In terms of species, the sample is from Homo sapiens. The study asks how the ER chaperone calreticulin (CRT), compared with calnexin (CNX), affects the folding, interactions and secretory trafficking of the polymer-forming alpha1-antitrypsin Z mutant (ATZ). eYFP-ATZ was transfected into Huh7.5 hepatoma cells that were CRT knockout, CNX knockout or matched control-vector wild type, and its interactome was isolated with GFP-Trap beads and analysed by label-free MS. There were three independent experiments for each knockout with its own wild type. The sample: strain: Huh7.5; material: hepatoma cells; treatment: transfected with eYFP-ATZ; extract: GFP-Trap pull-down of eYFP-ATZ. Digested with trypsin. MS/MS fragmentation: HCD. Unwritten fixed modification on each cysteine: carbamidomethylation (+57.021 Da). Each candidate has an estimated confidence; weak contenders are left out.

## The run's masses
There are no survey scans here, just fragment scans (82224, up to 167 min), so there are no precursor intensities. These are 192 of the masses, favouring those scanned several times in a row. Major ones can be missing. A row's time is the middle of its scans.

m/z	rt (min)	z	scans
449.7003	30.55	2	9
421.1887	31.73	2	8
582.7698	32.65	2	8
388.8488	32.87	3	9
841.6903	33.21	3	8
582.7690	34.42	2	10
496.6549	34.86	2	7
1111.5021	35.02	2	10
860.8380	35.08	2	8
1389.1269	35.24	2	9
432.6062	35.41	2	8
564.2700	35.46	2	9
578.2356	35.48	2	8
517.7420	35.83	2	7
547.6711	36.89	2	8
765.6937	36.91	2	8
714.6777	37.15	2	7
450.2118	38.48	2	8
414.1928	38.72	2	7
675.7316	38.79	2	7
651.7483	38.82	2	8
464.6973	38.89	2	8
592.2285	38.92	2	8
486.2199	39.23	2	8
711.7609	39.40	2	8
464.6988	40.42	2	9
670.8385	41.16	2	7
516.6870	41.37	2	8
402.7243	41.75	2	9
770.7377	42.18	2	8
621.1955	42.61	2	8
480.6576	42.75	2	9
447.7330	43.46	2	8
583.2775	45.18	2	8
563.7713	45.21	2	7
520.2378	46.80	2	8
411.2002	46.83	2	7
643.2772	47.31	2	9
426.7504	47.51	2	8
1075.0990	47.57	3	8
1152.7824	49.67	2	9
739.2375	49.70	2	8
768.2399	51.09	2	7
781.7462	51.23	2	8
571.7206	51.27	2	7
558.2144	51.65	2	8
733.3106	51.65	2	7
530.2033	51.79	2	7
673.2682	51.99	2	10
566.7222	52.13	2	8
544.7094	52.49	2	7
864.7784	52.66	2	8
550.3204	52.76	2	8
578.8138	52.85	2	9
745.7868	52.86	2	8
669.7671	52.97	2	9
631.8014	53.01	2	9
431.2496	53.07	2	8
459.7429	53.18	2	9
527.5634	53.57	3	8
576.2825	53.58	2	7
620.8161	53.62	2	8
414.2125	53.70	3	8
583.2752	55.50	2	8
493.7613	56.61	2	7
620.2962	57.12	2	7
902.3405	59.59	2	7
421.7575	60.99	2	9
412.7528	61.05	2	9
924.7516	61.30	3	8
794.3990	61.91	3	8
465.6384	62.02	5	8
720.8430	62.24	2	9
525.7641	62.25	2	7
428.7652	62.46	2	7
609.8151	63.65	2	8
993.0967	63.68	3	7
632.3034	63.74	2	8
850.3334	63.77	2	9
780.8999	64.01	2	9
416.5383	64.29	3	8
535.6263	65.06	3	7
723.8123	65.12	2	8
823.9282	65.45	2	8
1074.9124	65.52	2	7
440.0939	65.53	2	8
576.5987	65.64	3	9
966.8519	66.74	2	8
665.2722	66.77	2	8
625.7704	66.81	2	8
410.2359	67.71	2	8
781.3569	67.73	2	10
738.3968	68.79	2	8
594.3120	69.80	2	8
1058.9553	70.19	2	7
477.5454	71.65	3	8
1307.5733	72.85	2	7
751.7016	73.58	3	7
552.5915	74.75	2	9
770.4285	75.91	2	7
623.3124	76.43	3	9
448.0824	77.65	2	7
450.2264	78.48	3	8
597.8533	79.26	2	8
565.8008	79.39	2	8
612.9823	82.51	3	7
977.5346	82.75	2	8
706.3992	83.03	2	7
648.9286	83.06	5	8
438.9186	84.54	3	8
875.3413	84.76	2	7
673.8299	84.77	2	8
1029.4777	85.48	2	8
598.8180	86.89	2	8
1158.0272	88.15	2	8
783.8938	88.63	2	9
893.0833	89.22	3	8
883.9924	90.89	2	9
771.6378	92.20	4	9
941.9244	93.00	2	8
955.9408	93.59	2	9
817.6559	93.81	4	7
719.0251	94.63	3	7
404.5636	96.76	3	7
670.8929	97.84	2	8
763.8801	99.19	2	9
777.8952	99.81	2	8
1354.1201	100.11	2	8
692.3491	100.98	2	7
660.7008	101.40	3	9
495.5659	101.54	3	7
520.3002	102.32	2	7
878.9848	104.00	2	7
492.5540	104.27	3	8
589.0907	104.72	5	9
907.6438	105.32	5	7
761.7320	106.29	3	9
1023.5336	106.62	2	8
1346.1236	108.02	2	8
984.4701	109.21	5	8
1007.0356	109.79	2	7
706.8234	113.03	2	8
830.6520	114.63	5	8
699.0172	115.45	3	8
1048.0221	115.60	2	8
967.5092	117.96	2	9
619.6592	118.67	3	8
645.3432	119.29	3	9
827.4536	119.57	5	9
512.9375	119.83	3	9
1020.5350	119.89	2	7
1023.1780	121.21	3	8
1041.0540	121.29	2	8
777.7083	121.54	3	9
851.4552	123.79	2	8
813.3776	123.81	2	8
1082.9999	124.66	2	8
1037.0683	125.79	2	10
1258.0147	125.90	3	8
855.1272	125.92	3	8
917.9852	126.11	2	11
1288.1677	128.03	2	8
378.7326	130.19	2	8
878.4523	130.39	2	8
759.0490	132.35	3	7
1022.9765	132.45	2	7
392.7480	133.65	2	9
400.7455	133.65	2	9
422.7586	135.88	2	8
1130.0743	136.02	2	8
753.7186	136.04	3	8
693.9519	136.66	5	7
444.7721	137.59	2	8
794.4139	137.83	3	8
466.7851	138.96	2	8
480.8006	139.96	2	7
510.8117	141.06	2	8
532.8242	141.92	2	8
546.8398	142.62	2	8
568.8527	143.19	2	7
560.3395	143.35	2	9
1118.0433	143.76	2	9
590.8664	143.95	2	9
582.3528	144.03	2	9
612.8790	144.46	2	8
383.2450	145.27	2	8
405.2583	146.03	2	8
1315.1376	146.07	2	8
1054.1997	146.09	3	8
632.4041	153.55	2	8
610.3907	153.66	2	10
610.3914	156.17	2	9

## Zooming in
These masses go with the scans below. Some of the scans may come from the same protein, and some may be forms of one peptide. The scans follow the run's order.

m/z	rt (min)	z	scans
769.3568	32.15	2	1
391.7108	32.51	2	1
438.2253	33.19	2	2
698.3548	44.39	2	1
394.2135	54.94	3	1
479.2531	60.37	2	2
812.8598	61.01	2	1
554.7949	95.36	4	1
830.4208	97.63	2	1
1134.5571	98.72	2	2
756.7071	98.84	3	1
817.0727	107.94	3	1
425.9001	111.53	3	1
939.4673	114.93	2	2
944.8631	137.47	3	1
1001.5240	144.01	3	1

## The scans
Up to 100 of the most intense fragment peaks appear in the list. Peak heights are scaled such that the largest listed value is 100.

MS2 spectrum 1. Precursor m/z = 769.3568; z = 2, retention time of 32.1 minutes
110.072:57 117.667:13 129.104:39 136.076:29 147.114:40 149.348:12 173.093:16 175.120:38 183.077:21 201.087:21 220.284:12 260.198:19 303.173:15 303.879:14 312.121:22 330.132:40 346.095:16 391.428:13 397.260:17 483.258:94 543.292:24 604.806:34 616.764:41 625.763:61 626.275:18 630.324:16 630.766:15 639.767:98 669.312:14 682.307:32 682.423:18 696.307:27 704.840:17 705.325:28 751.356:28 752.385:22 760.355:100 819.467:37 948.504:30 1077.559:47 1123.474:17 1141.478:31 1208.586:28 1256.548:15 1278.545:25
Peak assignments: 110.072 is immonium H, 129.104 is y_1-H2O, 147.114 is y_1, 173.093 is a_2, 183.077 is b_2-H2O, 201.087 is b_2, 260.198 is y_2, 312.121 is b_3-H2O, 330.132 is b_3, 397.260 is y_3, 604.806 is y_9++, 630.766 is b_10-H2O++, 639.767 is b_10++, 669.312 is y_10++, 696.307 is b_11++, 704.840 is y_11++, 760.355 is precursor-H2O++, 819.467 is y_6, 948.504 is y_7, 1077.559 is y_8, 1123.474 is b_9-H2O, 1141.478 is b_9, 1208.586 is y_9, 1278.545 is b_10
Suggested sequence: EAEMEEHREHIK
Estimated confidence: 0.99

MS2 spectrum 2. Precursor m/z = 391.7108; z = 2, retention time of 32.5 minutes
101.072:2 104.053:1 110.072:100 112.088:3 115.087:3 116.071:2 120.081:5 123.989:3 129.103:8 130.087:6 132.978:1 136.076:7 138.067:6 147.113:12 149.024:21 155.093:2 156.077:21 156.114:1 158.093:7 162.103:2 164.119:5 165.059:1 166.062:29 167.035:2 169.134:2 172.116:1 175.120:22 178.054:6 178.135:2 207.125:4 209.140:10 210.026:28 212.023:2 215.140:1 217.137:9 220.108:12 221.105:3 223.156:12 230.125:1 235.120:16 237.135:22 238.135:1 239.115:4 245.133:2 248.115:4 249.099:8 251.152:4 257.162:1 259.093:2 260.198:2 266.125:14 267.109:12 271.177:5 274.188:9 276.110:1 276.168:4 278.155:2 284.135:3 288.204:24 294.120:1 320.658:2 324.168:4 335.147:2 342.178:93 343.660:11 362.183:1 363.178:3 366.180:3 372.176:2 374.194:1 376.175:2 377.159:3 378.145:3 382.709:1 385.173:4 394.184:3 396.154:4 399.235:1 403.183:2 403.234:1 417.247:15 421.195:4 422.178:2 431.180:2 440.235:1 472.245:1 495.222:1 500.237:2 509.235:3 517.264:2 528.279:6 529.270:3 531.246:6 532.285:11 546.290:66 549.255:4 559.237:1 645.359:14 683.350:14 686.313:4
Peak assignments: 101.072 is immonium Q, 110.072 is immonium H, 129.103 is y_1-H2O, 130.087 is y_1-NH3, 147.113 is y_1, 245.133 is b_5-H2O++, 248.115 is b_2-H2O, 249.099 is b_2-NH3, 266.125 is b_2, 382.709 is precursor-H2O++, 645.359 is y_6
Suggested sequence: HQAIGEK
Estimated confidence: 0.75

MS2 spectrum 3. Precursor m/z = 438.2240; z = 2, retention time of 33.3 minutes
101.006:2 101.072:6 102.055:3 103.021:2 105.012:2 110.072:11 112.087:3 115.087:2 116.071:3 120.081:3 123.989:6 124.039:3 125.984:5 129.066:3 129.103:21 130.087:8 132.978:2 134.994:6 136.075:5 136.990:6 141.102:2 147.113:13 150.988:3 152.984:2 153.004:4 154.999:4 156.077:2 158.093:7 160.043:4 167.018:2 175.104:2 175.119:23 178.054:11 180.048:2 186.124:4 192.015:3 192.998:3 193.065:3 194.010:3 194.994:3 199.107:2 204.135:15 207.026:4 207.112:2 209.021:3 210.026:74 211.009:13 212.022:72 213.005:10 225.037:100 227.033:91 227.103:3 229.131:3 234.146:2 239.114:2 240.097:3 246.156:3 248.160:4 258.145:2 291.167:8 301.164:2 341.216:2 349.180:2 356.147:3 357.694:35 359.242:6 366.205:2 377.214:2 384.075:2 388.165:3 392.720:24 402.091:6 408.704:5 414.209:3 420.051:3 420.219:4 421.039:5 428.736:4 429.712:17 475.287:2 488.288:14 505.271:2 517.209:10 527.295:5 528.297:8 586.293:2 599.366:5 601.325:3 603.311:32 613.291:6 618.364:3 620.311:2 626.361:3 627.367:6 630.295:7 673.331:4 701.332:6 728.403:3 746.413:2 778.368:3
Peak assignments: none made
Suggested sequence: none found

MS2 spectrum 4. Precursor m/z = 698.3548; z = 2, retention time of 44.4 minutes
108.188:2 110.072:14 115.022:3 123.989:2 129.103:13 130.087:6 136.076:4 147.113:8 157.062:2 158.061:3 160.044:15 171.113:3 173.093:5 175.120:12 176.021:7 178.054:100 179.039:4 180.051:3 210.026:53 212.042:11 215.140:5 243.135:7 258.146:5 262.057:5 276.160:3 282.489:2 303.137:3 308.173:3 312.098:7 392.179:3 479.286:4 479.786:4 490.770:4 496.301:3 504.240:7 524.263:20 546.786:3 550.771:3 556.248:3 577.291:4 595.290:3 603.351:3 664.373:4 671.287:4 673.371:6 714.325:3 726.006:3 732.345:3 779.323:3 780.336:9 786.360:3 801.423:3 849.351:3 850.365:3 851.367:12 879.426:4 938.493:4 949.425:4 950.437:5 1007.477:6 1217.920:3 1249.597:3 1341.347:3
Peak assignments: 110.072 is immonium H, 129.103 is y_1-H2O, 130.087 is y_1-NH3, 147.113 is y_1, 215.140 is a_2, 243.135 is b_2, 258.146 is y_2-H2O, 276.160 is y_2, 504.240 is b_8++, 577.291 is y_9++, 595.290 is b_5, 664.373 is y_5, 714.325 is b_6-H2O, 732.345 is b_6, 801.423 is y_6, 879.426 is b_7, 938.493 is y_7, 1007.477 is b_8, 1249.597 is b_10
Suggested sequence: LESQHHFQIEK
Estimated confidence: 0.99

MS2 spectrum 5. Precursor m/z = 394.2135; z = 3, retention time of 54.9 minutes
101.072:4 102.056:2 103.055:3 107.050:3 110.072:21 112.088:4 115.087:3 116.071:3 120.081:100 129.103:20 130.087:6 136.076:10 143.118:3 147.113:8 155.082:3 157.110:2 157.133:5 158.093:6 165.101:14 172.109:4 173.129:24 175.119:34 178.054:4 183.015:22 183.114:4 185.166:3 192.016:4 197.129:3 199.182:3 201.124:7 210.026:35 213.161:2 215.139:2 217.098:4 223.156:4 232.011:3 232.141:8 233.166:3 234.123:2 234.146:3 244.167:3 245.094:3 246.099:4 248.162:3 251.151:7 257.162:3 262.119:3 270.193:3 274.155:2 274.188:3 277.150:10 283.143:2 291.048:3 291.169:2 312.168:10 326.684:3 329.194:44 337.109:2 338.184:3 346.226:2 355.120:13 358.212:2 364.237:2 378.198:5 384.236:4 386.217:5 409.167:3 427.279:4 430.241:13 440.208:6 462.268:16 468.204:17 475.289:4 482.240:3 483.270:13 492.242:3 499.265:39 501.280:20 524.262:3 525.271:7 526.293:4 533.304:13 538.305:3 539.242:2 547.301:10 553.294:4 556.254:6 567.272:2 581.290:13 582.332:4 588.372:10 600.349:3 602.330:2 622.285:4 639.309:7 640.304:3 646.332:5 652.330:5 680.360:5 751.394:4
Peak assignments: 110.072 is immonium H, 112.088 is immonium R-NH3, 157.110 is y_1-H2O, 158.093 is y_1-NH3, 165.101 is y_3++, 175.119 is y_1, 232.141 is y_2, 312.168 is y_3-NH3, 329.194 is y_3, 337.109 is b_3-H2O, 355.120 is b_3, 364.237 is int HLL, 430.241 is y_4, 440.208 is a_4, 468.204 is b_4, 483.270 is y_5-H2O, 501.280 is y_5, 553.294 is a_5, 581.290 is b_5, 582.332 is y_6-H2O, 600.349 is y_6, 680.360 is b_6, 751.394 is b_7
Suggested sequence: GCHLLVATPGR
Estimated confidence: 0.99

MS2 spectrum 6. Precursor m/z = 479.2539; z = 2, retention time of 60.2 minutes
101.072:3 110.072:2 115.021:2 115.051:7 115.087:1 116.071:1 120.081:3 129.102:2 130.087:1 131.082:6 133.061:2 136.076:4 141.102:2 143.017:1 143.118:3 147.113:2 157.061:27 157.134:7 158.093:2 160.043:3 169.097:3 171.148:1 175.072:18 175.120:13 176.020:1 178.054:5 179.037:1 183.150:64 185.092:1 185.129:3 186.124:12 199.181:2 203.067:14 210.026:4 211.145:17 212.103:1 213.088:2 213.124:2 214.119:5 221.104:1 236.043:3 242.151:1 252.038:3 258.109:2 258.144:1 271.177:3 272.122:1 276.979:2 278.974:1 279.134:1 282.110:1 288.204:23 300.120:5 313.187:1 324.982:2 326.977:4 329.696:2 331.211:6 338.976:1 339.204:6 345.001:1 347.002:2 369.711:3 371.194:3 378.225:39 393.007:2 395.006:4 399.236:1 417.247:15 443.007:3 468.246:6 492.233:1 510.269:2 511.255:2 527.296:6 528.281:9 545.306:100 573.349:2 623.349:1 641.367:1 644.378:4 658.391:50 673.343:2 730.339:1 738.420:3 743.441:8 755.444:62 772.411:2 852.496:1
Peak assignments: 101.072 is immonium Q, 158.093 is y_1-NH3, 175.072 is a_2, 175.120 is y_1, 183.150 is int PI-CO, 185.092 is int DP-CO, 203.067 is b_2, 211.145 is int PI, 213.088 is int DP, 242.151 is int IQ, 258.109 is int QE, 271.177 is y_2-NH3, 272.122 is a_3, 282.110 is b_3-H2O, 288.204 is y_2, 300.120 is b_3, 329.696 is y_5++, 339.204 is int PIQ, 369.711 is y_6-NH3++, 371.194 is int IQE, 378.225 is y_6++, 399.236 is y_3-H2O, 417.247 is y_3, 468.246 is int PIQE, 527.296 is y_4-H2O, 528.281 is y_4-NH3, 545.306 is y_4, 641.367 is y_5-NH3, 658.391 is y_5, 738.420 is y_6-NH3, 755.444 is y_6
Suggested sequence: SDPIQEIR
Estimated confidence: 0.99
Probable second peptide in the scan: NVVVVDGVR [z=2] - 214.119 is b_2, 313.187 is b_3, 331.211 is y_3, 644.378 is y_6, 743.441 is y_7

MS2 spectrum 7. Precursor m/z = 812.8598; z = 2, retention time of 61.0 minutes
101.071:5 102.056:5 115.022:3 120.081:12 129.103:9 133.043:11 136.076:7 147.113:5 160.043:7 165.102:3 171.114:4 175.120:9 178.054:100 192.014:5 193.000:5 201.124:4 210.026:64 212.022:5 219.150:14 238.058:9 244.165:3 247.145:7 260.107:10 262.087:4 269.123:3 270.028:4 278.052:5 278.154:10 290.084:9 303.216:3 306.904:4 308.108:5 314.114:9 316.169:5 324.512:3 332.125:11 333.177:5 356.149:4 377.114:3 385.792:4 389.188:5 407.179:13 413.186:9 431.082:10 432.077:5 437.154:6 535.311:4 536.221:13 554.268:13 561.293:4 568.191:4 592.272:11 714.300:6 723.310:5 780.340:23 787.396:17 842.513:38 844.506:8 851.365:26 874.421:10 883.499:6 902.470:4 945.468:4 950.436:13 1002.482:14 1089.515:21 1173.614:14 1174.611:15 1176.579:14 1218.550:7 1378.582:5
Peak assignments: 102.056 is immonium E, 120.081 is immonium F, 129.103 is y_1-H2O, 133.043 is immonium C(cam), 147.113 is y_1, 219.150 is a_2, 247.145 is b_2, 333.177 is y_3, 356.149 is int PEE, 377.114 is int CES, 407.179 is b_3, 437.154 is int FCE, 536.221 is b_4, 561.293 is y_5, 787.396 is y_7, 874.421 is y_8, 945.468 is y_9, 1002.482 is y_10, 1089.515 is y_11, 1218.550 is y_12, 1378.582 is y_13
Suggested sequence: VFCESGASPEEVADK
Estimated confidence: 0.99

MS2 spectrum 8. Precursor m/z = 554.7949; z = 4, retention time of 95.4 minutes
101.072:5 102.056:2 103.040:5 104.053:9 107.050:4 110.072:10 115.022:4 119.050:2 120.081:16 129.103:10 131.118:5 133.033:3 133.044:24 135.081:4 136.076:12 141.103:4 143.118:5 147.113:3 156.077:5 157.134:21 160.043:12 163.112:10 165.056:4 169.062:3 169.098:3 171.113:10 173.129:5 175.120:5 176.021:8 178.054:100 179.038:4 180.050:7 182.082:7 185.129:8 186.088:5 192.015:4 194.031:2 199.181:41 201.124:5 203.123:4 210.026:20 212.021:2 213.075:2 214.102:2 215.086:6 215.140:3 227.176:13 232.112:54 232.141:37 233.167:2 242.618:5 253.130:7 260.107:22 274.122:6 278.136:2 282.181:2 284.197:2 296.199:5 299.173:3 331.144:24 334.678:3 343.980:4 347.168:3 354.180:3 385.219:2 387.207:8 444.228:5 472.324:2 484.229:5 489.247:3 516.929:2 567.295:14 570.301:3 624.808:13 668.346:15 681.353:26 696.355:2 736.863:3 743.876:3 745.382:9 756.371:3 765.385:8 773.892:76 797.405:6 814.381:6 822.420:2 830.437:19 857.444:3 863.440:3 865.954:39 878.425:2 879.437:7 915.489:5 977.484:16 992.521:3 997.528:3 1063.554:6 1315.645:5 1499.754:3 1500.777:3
Peak assignments: 101.072 is immonium Q, 110.072 is immonium H, 133.044 is immonium C(cam), 175.120 is y_1, 199.181 is a_2, 227.176 is b_2, 232.141 is y_2, 242.618 is y_4++, 278.136 is y_5++, 284.197 is int VAL, 299.173 is int LGQ, 331.144 is int CVA, 334.678 is y_6++, 347.168 is y_3, 385.219 is int LDR, 387.207 is b_3, 444.228 is int LCVA, 484.229 is y_4, 489.247 is y_9++, 567.295 is y_10++, 624.808 is y_11++, 668.346 is y_6, 681.353 is y_12++, 736.863 is y_13-NH3++, 745.382 is y_13++, 765.385 is y_14-NH3++, 773.892 is y_14++, 830.437 is y_15++, 857.444 is y_16-NH3++, 865.954 is y_16++, 915.489 is y_17++, 977.484 is y_9
Suggested sequence: LLCVALGQLDRPPDLAHDGR
Estimated confidence: 0.99

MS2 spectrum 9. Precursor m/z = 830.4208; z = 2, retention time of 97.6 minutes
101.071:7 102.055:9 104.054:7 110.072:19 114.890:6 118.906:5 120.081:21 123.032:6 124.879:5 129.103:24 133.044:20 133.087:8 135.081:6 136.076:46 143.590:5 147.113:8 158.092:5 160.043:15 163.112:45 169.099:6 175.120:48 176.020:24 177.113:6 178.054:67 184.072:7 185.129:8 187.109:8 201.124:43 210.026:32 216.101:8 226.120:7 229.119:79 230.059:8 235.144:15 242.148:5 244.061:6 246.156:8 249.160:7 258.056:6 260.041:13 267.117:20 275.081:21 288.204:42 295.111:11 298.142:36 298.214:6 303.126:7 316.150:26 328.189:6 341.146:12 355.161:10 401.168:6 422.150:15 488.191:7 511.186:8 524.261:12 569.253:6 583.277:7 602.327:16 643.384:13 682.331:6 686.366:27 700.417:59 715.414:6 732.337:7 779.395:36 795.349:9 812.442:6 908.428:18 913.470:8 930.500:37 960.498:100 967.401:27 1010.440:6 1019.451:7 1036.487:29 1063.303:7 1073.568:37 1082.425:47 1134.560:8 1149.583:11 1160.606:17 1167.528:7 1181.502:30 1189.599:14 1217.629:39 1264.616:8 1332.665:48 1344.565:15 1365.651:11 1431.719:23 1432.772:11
Peak assignments: 101.071 is immonium Q, 102.055 is immonium E, 104.054 is immonium M, 158.092 is y_1-NH3, 175.120 is y_1, 201.124 is a_2, 229.119 is b_2, 288.204 is y_2, 328.189 is b_3, 401.168 is int EVDG, 569.253 is b_6-H2O, 643.384 is y_6, 682.331 is b_7-H2O, 700.417 is y_7, 960.498 is y_9, 1073.568 is y_10, 1160.606 is y_11, 1217.629 is y_12, 1332.665 is y_13, 1431.719 is y_14
Suggested sequence: VEVDGSIMEGGGQILR
Estimated confidence: 0.99
Probable second peptide in the scan: MYTDIQEPMFSAAR [z=2] - 246.156 is y_2, 295.111 is b_2, 511.186 is b_4, 779.395 is y_7, 908.428 is y_8, 1036.487 is y_9, 1365.651 is y_12

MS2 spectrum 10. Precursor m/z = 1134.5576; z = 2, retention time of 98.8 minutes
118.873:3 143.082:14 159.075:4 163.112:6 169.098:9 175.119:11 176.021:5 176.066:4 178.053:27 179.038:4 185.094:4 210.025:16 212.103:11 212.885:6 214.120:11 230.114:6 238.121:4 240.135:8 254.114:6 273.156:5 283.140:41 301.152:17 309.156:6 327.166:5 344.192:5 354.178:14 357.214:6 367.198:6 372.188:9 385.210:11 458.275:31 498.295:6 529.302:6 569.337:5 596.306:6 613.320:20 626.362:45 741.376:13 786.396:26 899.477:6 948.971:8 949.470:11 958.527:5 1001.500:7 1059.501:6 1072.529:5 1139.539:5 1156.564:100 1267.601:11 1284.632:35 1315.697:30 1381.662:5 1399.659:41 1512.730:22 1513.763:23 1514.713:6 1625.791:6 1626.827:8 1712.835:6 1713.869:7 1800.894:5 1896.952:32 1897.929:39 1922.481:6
Peak assignments: 143.082 is b_2, 159.075 is int AS, 169.098 is int AP, 175.119 is y_1, 185.094 is int PS, 212.103 is int AAS-H2O, 214.120 is b_3, 230.114 is int AAS, 273.156 is a_4, 283.140 is b_4-H2O, 301.152 is b_4, 327.166 is int ASAP, 344.192 is y_3-NH3, 354.178 is b_5-H2O, 372.188 is b_5, 385.210 is int PSSL, 458.275 is y_4, 498.295 is int PSSLL, 529.302 is y_5, 613.320 is int PSSLLD, 626.362 is y_6, 786.396 is y_7, 899.477 is y_8, 948.971 is y_17++, 949.470 is y_17++ M+1, 1059.501 is y_9, 1139.539 is y_10-NH3, 1156.564 is y_10, 1267.601 is y_11-NH3, 1284.632 is y_11, 1399.659 is y_12, 1512.730 is y_13, 1625.791 is y_14, 1712.835 is y_15, 1896.952 is y_17
Suggested sequence: AAASAPSSLLDQPCLCPAPSVR
Estimated confidence: 0.99

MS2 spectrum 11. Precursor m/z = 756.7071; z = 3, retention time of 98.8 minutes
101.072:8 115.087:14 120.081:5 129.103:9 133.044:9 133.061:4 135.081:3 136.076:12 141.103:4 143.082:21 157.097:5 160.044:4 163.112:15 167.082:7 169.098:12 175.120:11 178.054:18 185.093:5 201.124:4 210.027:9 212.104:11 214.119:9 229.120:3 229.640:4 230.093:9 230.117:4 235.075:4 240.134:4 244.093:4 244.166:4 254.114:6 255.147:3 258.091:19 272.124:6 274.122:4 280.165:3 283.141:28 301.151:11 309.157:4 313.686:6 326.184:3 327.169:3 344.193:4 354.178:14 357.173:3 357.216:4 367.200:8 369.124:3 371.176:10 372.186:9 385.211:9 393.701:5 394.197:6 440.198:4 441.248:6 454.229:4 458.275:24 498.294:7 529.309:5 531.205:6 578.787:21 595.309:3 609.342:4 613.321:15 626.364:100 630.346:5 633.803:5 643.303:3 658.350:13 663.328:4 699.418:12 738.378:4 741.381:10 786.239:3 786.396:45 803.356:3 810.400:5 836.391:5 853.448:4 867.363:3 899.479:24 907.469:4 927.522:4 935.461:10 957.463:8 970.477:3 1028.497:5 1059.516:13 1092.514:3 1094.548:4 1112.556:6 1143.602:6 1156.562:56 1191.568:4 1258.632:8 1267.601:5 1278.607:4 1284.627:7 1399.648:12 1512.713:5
Same neutral mass as scan 10, at another charge and at about the same time. Recurring here: that scan's y_6, y_7, y_8, y_9, y_10, y_11, y_12 and y_13.
Peak assignments: 101.072 is immonium Q, 115.087 is a_2, 133.044 is immonium C(cam), 141.103 is int AP-CO, 143.082 is b_2, 157.097 is int PS-CO, 167.082 is int PS-H2O, 169.098 is int AP, 175.120 is y_1, 185.093 is int PS, 201.124 is int SL, 214.119 is b_3, 229.120 is int LD, 229.640 is y_4++, 244.093 is int DQ, 254.114 is int PSS-H2O, 258.091 is int PC, 272.124 is int PSS, 274.122 is int CL, 283.141 is b_4-H2O, 301.151 is b_4, 313.686 is y_6++, 327.169 is int ASAP, 344.193 is y_3-NH3, 354.178 is b_5-H2O, 371.176 is int PCL, 372.186 is b_5, 385.211 is int PSSL, 393.701 is y_7++, 441.248 is y_4-NH3, 454.229 is int LDQP, 458.275 is y_4, 498.294 is int PSSLL, 529.309 is y_5, 531.205 is int PCLC, 578.787 is y_10++, 609.342 is y_6-NH3, 613.321 is int PSSLLD, 626.364 is y_6, 633.803 is y_11-H2O++, 643.303 is b_8, 738.378 is b_9-H2O, 786.396 is y_7, 899.479 is y_8, 1059.516 is y_9, 1094.548 is b_12-H2O, 1112.556 is b_12, 1156.562 is y_10, 1267.601 is y_11-NH3, 1284.627 is y_11, 1399.648 is y_12, 1512.713 is y_13
Suggested sequence: AAASAPSSLLDQPCLCPAPSVR
Estimated confidence: 0.99

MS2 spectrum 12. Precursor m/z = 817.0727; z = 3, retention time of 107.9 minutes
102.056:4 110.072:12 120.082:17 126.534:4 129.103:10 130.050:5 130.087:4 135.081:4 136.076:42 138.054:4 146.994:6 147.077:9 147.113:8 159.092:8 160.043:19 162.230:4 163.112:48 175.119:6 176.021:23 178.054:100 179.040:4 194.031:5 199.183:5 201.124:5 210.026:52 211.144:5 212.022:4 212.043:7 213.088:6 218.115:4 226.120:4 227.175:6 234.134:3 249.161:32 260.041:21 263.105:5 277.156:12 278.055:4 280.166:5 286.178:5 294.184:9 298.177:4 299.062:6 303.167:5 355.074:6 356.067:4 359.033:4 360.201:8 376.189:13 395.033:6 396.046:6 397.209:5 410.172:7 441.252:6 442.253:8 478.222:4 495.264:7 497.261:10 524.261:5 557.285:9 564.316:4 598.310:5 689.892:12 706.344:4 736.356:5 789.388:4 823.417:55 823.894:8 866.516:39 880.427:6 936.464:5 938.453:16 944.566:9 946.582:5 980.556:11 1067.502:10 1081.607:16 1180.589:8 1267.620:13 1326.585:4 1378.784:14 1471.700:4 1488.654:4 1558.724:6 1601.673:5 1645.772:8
Peak assignments: 102.056 is immonium E, 110.072 is immonium H, 120.082 is immonium F, 136.076 is immonium Y, 175.119 is y_1, 249.161 is a_2, 277.156 is b_2, 286.178 is int TAL, 360.201 is y_3, 497.261 is y_4, 598.310 is y_5, 736.356 is y_13++, 823.417 is y_7, 936.464 is y_17++, 938.453 is y_8, 1067.502 is y_9, 1180.589 is y_10, 1267.620 is y_11, 1471.700 is y_13, 1558.724 is y_14, 1645.772 is y_15
Suggested sequence: LYETALLSSGFSLEDPQTHANR
Estimated confidence: 0.99

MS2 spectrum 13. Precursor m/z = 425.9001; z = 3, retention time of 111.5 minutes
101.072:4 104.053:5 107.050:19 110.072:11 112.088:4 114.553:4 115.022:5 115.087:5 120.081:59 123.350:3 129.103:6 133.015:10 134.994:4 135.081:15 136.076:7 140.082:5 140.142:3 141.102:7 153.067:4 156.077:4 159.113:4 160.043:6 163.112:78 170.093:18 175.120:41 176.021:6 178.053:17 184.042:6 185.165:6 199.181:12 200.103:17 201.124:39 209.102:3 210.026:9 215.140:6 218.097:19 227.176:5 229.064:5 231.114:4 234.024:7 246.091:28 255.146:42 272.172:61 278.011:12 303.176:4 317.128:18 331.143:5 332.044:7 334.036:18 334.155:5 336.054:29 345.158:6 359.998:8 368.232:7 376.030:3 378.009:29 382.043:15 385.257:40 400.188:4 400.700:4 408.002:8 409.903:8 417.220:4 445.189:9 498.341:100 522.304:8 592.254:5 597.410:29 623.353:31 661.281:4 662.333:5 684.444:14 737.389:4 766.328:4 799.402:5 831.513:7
Peak assignments: 101.072 is immonium Q, 104.053 is immonium M, 112.088 is immonium R-NH3, 120.081 is immonium F, 175.120 is y_1, 199.181 is int LL-CO, 200.103 is int AQ, 218.097 is a_2, 227.176 is int LL, 229.064 is b_2-NH3, 246.091 is b_2, 255.146 is y_2-NH3, 272.172 is y_2, 317.128 is b_3, 331.143 is int MAQ, 368.232 is y_3-NH3, 385.257 is y_3, 445.189 is b_4, 498.341 is y_4, 592.254 is b_5, 597.410 is y_5, 661.281 is b_6-H2O, 684.444 is y_6, 831.513 is y_7
Suggested sequence: NMAQFSVLLPR
Estimated confidence: 0.99

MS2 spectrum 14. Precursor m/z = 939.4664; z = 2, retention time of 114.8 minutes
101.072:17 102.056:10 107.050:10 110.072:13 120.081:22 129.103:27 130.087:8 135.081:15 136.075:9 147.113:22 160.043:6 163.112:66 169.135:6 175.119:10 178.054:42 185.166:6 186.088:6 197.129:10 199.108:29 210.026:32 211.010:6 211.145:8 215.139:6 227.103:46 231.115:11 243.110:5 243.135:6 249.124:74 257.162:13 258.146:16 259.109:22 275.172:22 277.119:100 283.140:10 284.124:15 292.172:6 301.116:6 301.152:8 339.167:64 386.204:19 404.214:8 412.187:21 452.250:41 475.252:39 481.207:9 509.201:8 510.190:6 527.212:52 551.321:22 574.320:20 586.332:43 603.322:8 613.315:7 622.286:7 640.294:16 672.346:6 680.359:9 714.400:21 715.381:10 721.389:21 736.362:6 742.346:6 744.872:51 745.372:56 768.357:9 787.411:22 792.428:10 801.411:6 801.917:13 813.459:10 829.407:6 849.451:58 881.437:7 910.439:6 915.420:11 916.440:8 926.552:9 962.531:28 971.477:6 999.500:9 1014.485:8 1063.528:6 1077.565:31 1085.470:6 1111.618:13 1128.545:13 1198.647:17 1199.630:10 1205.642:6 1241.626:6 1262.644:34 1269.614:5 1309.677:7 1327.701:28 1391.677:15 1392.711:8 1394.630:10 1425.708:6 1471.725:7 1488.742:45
Peak assignments: 101.072 is immonium Q, 102.056 is a_1, 120.081 is immonium F, 129.103 is y_1-H2O, 130.087 is y_1-NH3, 147.113 is y_1, 249.124 is a_2, 257.162 is y_2-H2O, 258.146 is y_2-NH3, 259.109 is b_2-H2O, 275.172 is y_2, 277.119 is b_2, 284.124 is int PEG, 301.116 is int GQD, 386.204 is y_3-H2O, 404.214 is y_3, 412.187 is int PEGQ, 475.252 is y_4, 527.212 is int PEGQD, 574.320 is y_5, 603.322 is y_11++, 640.294 is int PEGQDI, 721.389 is y_6, 736.362 is y_14-NH3++, 744.872 is y_14++, 745.372 is y_14++ M+1, 792.428 is y_7, 801.411 is y_15++, 849.451 is y_8, 962.531 is y_9, 1077.565 is y_10, 1262.644 is y_12, 1391.677 is y_13, 1471.725 is y_14-NH3, 1488.742 is y_14
Suggested sequence: EFLPEGQDIGAFVAEQK
Estimated confidence: 0.99

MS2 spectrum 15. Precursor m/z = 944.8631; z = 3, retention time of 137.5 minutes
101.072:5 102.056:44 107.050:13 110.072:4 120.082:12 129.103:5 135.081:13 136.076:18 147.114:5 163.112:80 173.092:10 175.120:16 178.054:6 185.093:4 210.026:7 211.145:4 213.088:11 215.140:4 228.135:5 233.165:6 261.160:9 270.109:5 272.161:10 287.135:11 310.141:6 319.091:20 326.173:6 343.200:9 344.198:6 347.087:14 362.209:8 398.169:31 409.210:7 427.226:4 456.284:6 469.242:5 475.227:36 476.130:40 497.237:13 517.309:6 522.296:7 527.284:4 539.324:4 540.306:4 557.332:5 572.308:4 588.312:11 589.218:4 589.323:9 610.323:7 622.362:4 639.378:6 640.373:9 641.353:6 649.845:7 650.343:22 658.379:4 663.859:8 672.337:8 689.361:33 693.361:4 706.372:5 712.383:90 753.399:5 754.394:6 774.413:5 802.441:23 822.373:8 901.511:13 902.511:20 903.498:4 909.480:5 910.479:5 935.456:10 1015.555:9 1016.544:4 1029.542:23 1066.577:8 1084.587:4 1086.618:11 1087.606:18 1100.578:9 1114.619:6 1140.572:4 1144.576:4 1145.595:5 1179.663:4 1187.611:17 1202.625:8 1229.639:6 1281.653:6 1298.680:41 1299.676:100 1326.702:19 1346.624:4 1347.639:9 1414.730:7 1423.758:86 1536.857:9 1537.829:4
Peak assignments: 101.072 is immonium Q, 102.056 is immonium E, 173.092 is b_2, 175.120 is y_1, 272.161 is b_3, 310.141 is int PPD, 326.173 is int PDI, 343.200 is b_4, 409.210 is int PPDV, 456.284 is b_5, 517.309 is y_5, 522.296 is int PPDVI, 539.324 is b_6-H2O, 540.306 is int PDITL, 557.332 is b_6, 639.378 is int PDITLV, 640.373 is b_7-H2O, 658.379 is b_7, 663.859 is y_12++, 712.383 is y_13++, 774.413 is y_7, 1015.555 is y_9, 1066.577 is b_11-H2O, 1084.587 is b_11, 1114.619 is y_10, 1179.663 is b_12-H2O, 1229.639 is y_11, 1326.702 is y_12, 1423.758 is y_13, 1536.857 is y_14
Suggested sequence: TAVALTTPDITLVLPPDVIQQEASALR
Estimated confidence: 0.99

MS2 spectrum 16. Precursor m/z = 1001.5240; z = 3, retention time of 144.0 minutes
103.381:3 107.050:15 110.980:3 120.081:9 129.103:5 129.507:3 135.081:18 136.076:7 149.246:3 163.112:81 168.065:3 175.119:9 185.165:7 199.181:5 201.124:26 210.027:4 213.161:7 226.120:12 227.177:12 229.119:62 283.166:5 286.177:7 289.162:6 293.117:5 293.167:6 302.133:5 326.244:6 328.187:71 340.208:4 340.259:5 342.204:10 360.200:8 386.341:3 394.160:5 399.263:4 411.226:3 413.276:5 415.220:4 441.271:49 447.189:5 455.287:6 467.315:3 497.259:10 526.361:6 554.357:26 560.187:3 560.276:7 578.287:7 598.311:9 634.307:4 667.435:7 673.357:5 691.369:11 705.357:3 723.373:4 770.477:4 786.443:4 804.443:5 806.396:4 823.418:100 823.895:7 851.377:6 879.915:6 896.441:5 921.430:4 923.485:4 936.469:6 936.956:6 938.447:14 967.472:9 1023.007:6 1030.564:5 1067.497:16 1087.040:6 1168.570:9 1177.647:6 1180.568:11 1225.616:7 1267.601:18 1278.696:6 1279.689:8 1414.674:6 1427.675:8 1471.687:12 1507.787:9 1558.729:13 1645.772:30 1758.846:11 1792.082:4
Compared with scan 12, the neutral mass is about 553.35 Da heavier. The peaks in common include that scan's y_8, y_9, y_10, y_11, y_13, y_14, y_15 and y_17++.
Peak assignments: 120.081 is immonium F, 136.076 is immonium Y, 175.119 is y_1, 185.165 is int LV-CO, 199.181 is int IL-CO, 201.124 is a_2, 213.161 is int LV, 226.120 is int PQ, 227.177 is int IL, 229.119 is b_2, 286.177 is int TAL, 289.162 is y_2, 302.133 is int ETA, 326.244 is int LVI, 328.187 is b_3, 340.259 is int ILL, 360.200 is y_3, 394.160 is int YET, 399.263 is int TALL, 413.276 is a_4, 415.220 is int ETAL, 441.271 is b_4, 497.259 is y_4, 526.361 is a_5, 554.357 is b_5, 598.311 is y_5, 634.307 is y_11++, 667.435 is b_6, 806.396 is y_7-NH3, 823.418 is y_7, 921.430 is y_8-NH3, 936.469 is y_17++, 938.447 is y_8, 1067.497 is y_9, 1087.040 is y_20++, 1168.570 is y_21++, 1180.568 is y_10, 1267.601 is y_11, 1414.674 is y_12, 1471.687 is y_13, 1558.729 is y_14, 1645.772 is y_15, 1758.846 is y_16
Suggested sequence: DLVILLYETALLSSGFSLEDPQTHANR
Estimated confidence: 0.99

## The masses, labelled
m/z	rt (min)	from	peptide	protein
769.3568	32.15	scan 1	EAEMEEHREHIK	EIF4G1
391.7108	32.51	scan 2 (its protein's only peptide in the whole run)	HQAIGEK (uncertain)	TAOK2 (or a close relative), if the peptide is right (rests on one peptide)
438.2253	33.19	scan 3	unknown	-
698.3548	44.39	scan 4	LESQHHFQIEK	THNSL1
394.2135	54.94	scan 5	GCHLLVATPGR	DDX3X (or a close relative)
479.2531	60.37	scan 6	SDPIQEIR	ERP44
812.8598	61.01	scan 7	VFCESGASPEEVADK	THNSL1
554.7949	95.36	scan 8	LLCVALGQLDRPPDLAHDGR	HDAC10
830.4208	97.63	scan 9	VEVDGSIMEGGGQILR	RTCA
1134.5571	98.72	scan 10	AAASAPSSLLDQPCLCPAPSVR	HDAC10
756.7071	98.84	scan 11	AAASAPSSLLDQPCLCPAPSVR	HDAC10
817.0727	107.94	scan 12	LYETALLSSGFSLEDPQTHANR	HSP90AA1
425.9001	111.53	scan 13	NMAQFSVLLPR	MTAP
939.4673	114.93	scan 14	EFLPEGQDIGAFVAEQK	EIF4G1
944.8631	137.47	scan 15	TAVALTTPDITLVLPPDVIQQEASALR	HDAC10
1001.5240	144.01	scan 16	DLVILLYETALLSSGFSLEDPQTHANR	HSP90AA1

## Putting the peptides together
- Scans 1 and 14: 2 peptides of Eukaryotic translation initiation factor 4 gamma 1 (EIF4G1, Q04637). These scans cover residues 1008-1019 and 1405-1421 of its 1599 residues.
- Scans 4 and 7: 2 peptides of Threonine synthase-like 1 (THNSL1, Q8IYQ7). These scans cover residues 201-215 and 594-604 of its 743 residues.
- Scans 8, 10, 11 and 15: 3 peptides of Polyamine deacetylase HDAC10 (HDAC10, Q969S8). These scans cover residues 390-438 and 506-525 of its 669 residues.
- Scans 12 and 16: 2 peptides of Heat shock protein HSP 90-alpha (HSP90AA1, P07900). These scans cover residues 661-687 of its 732 residues.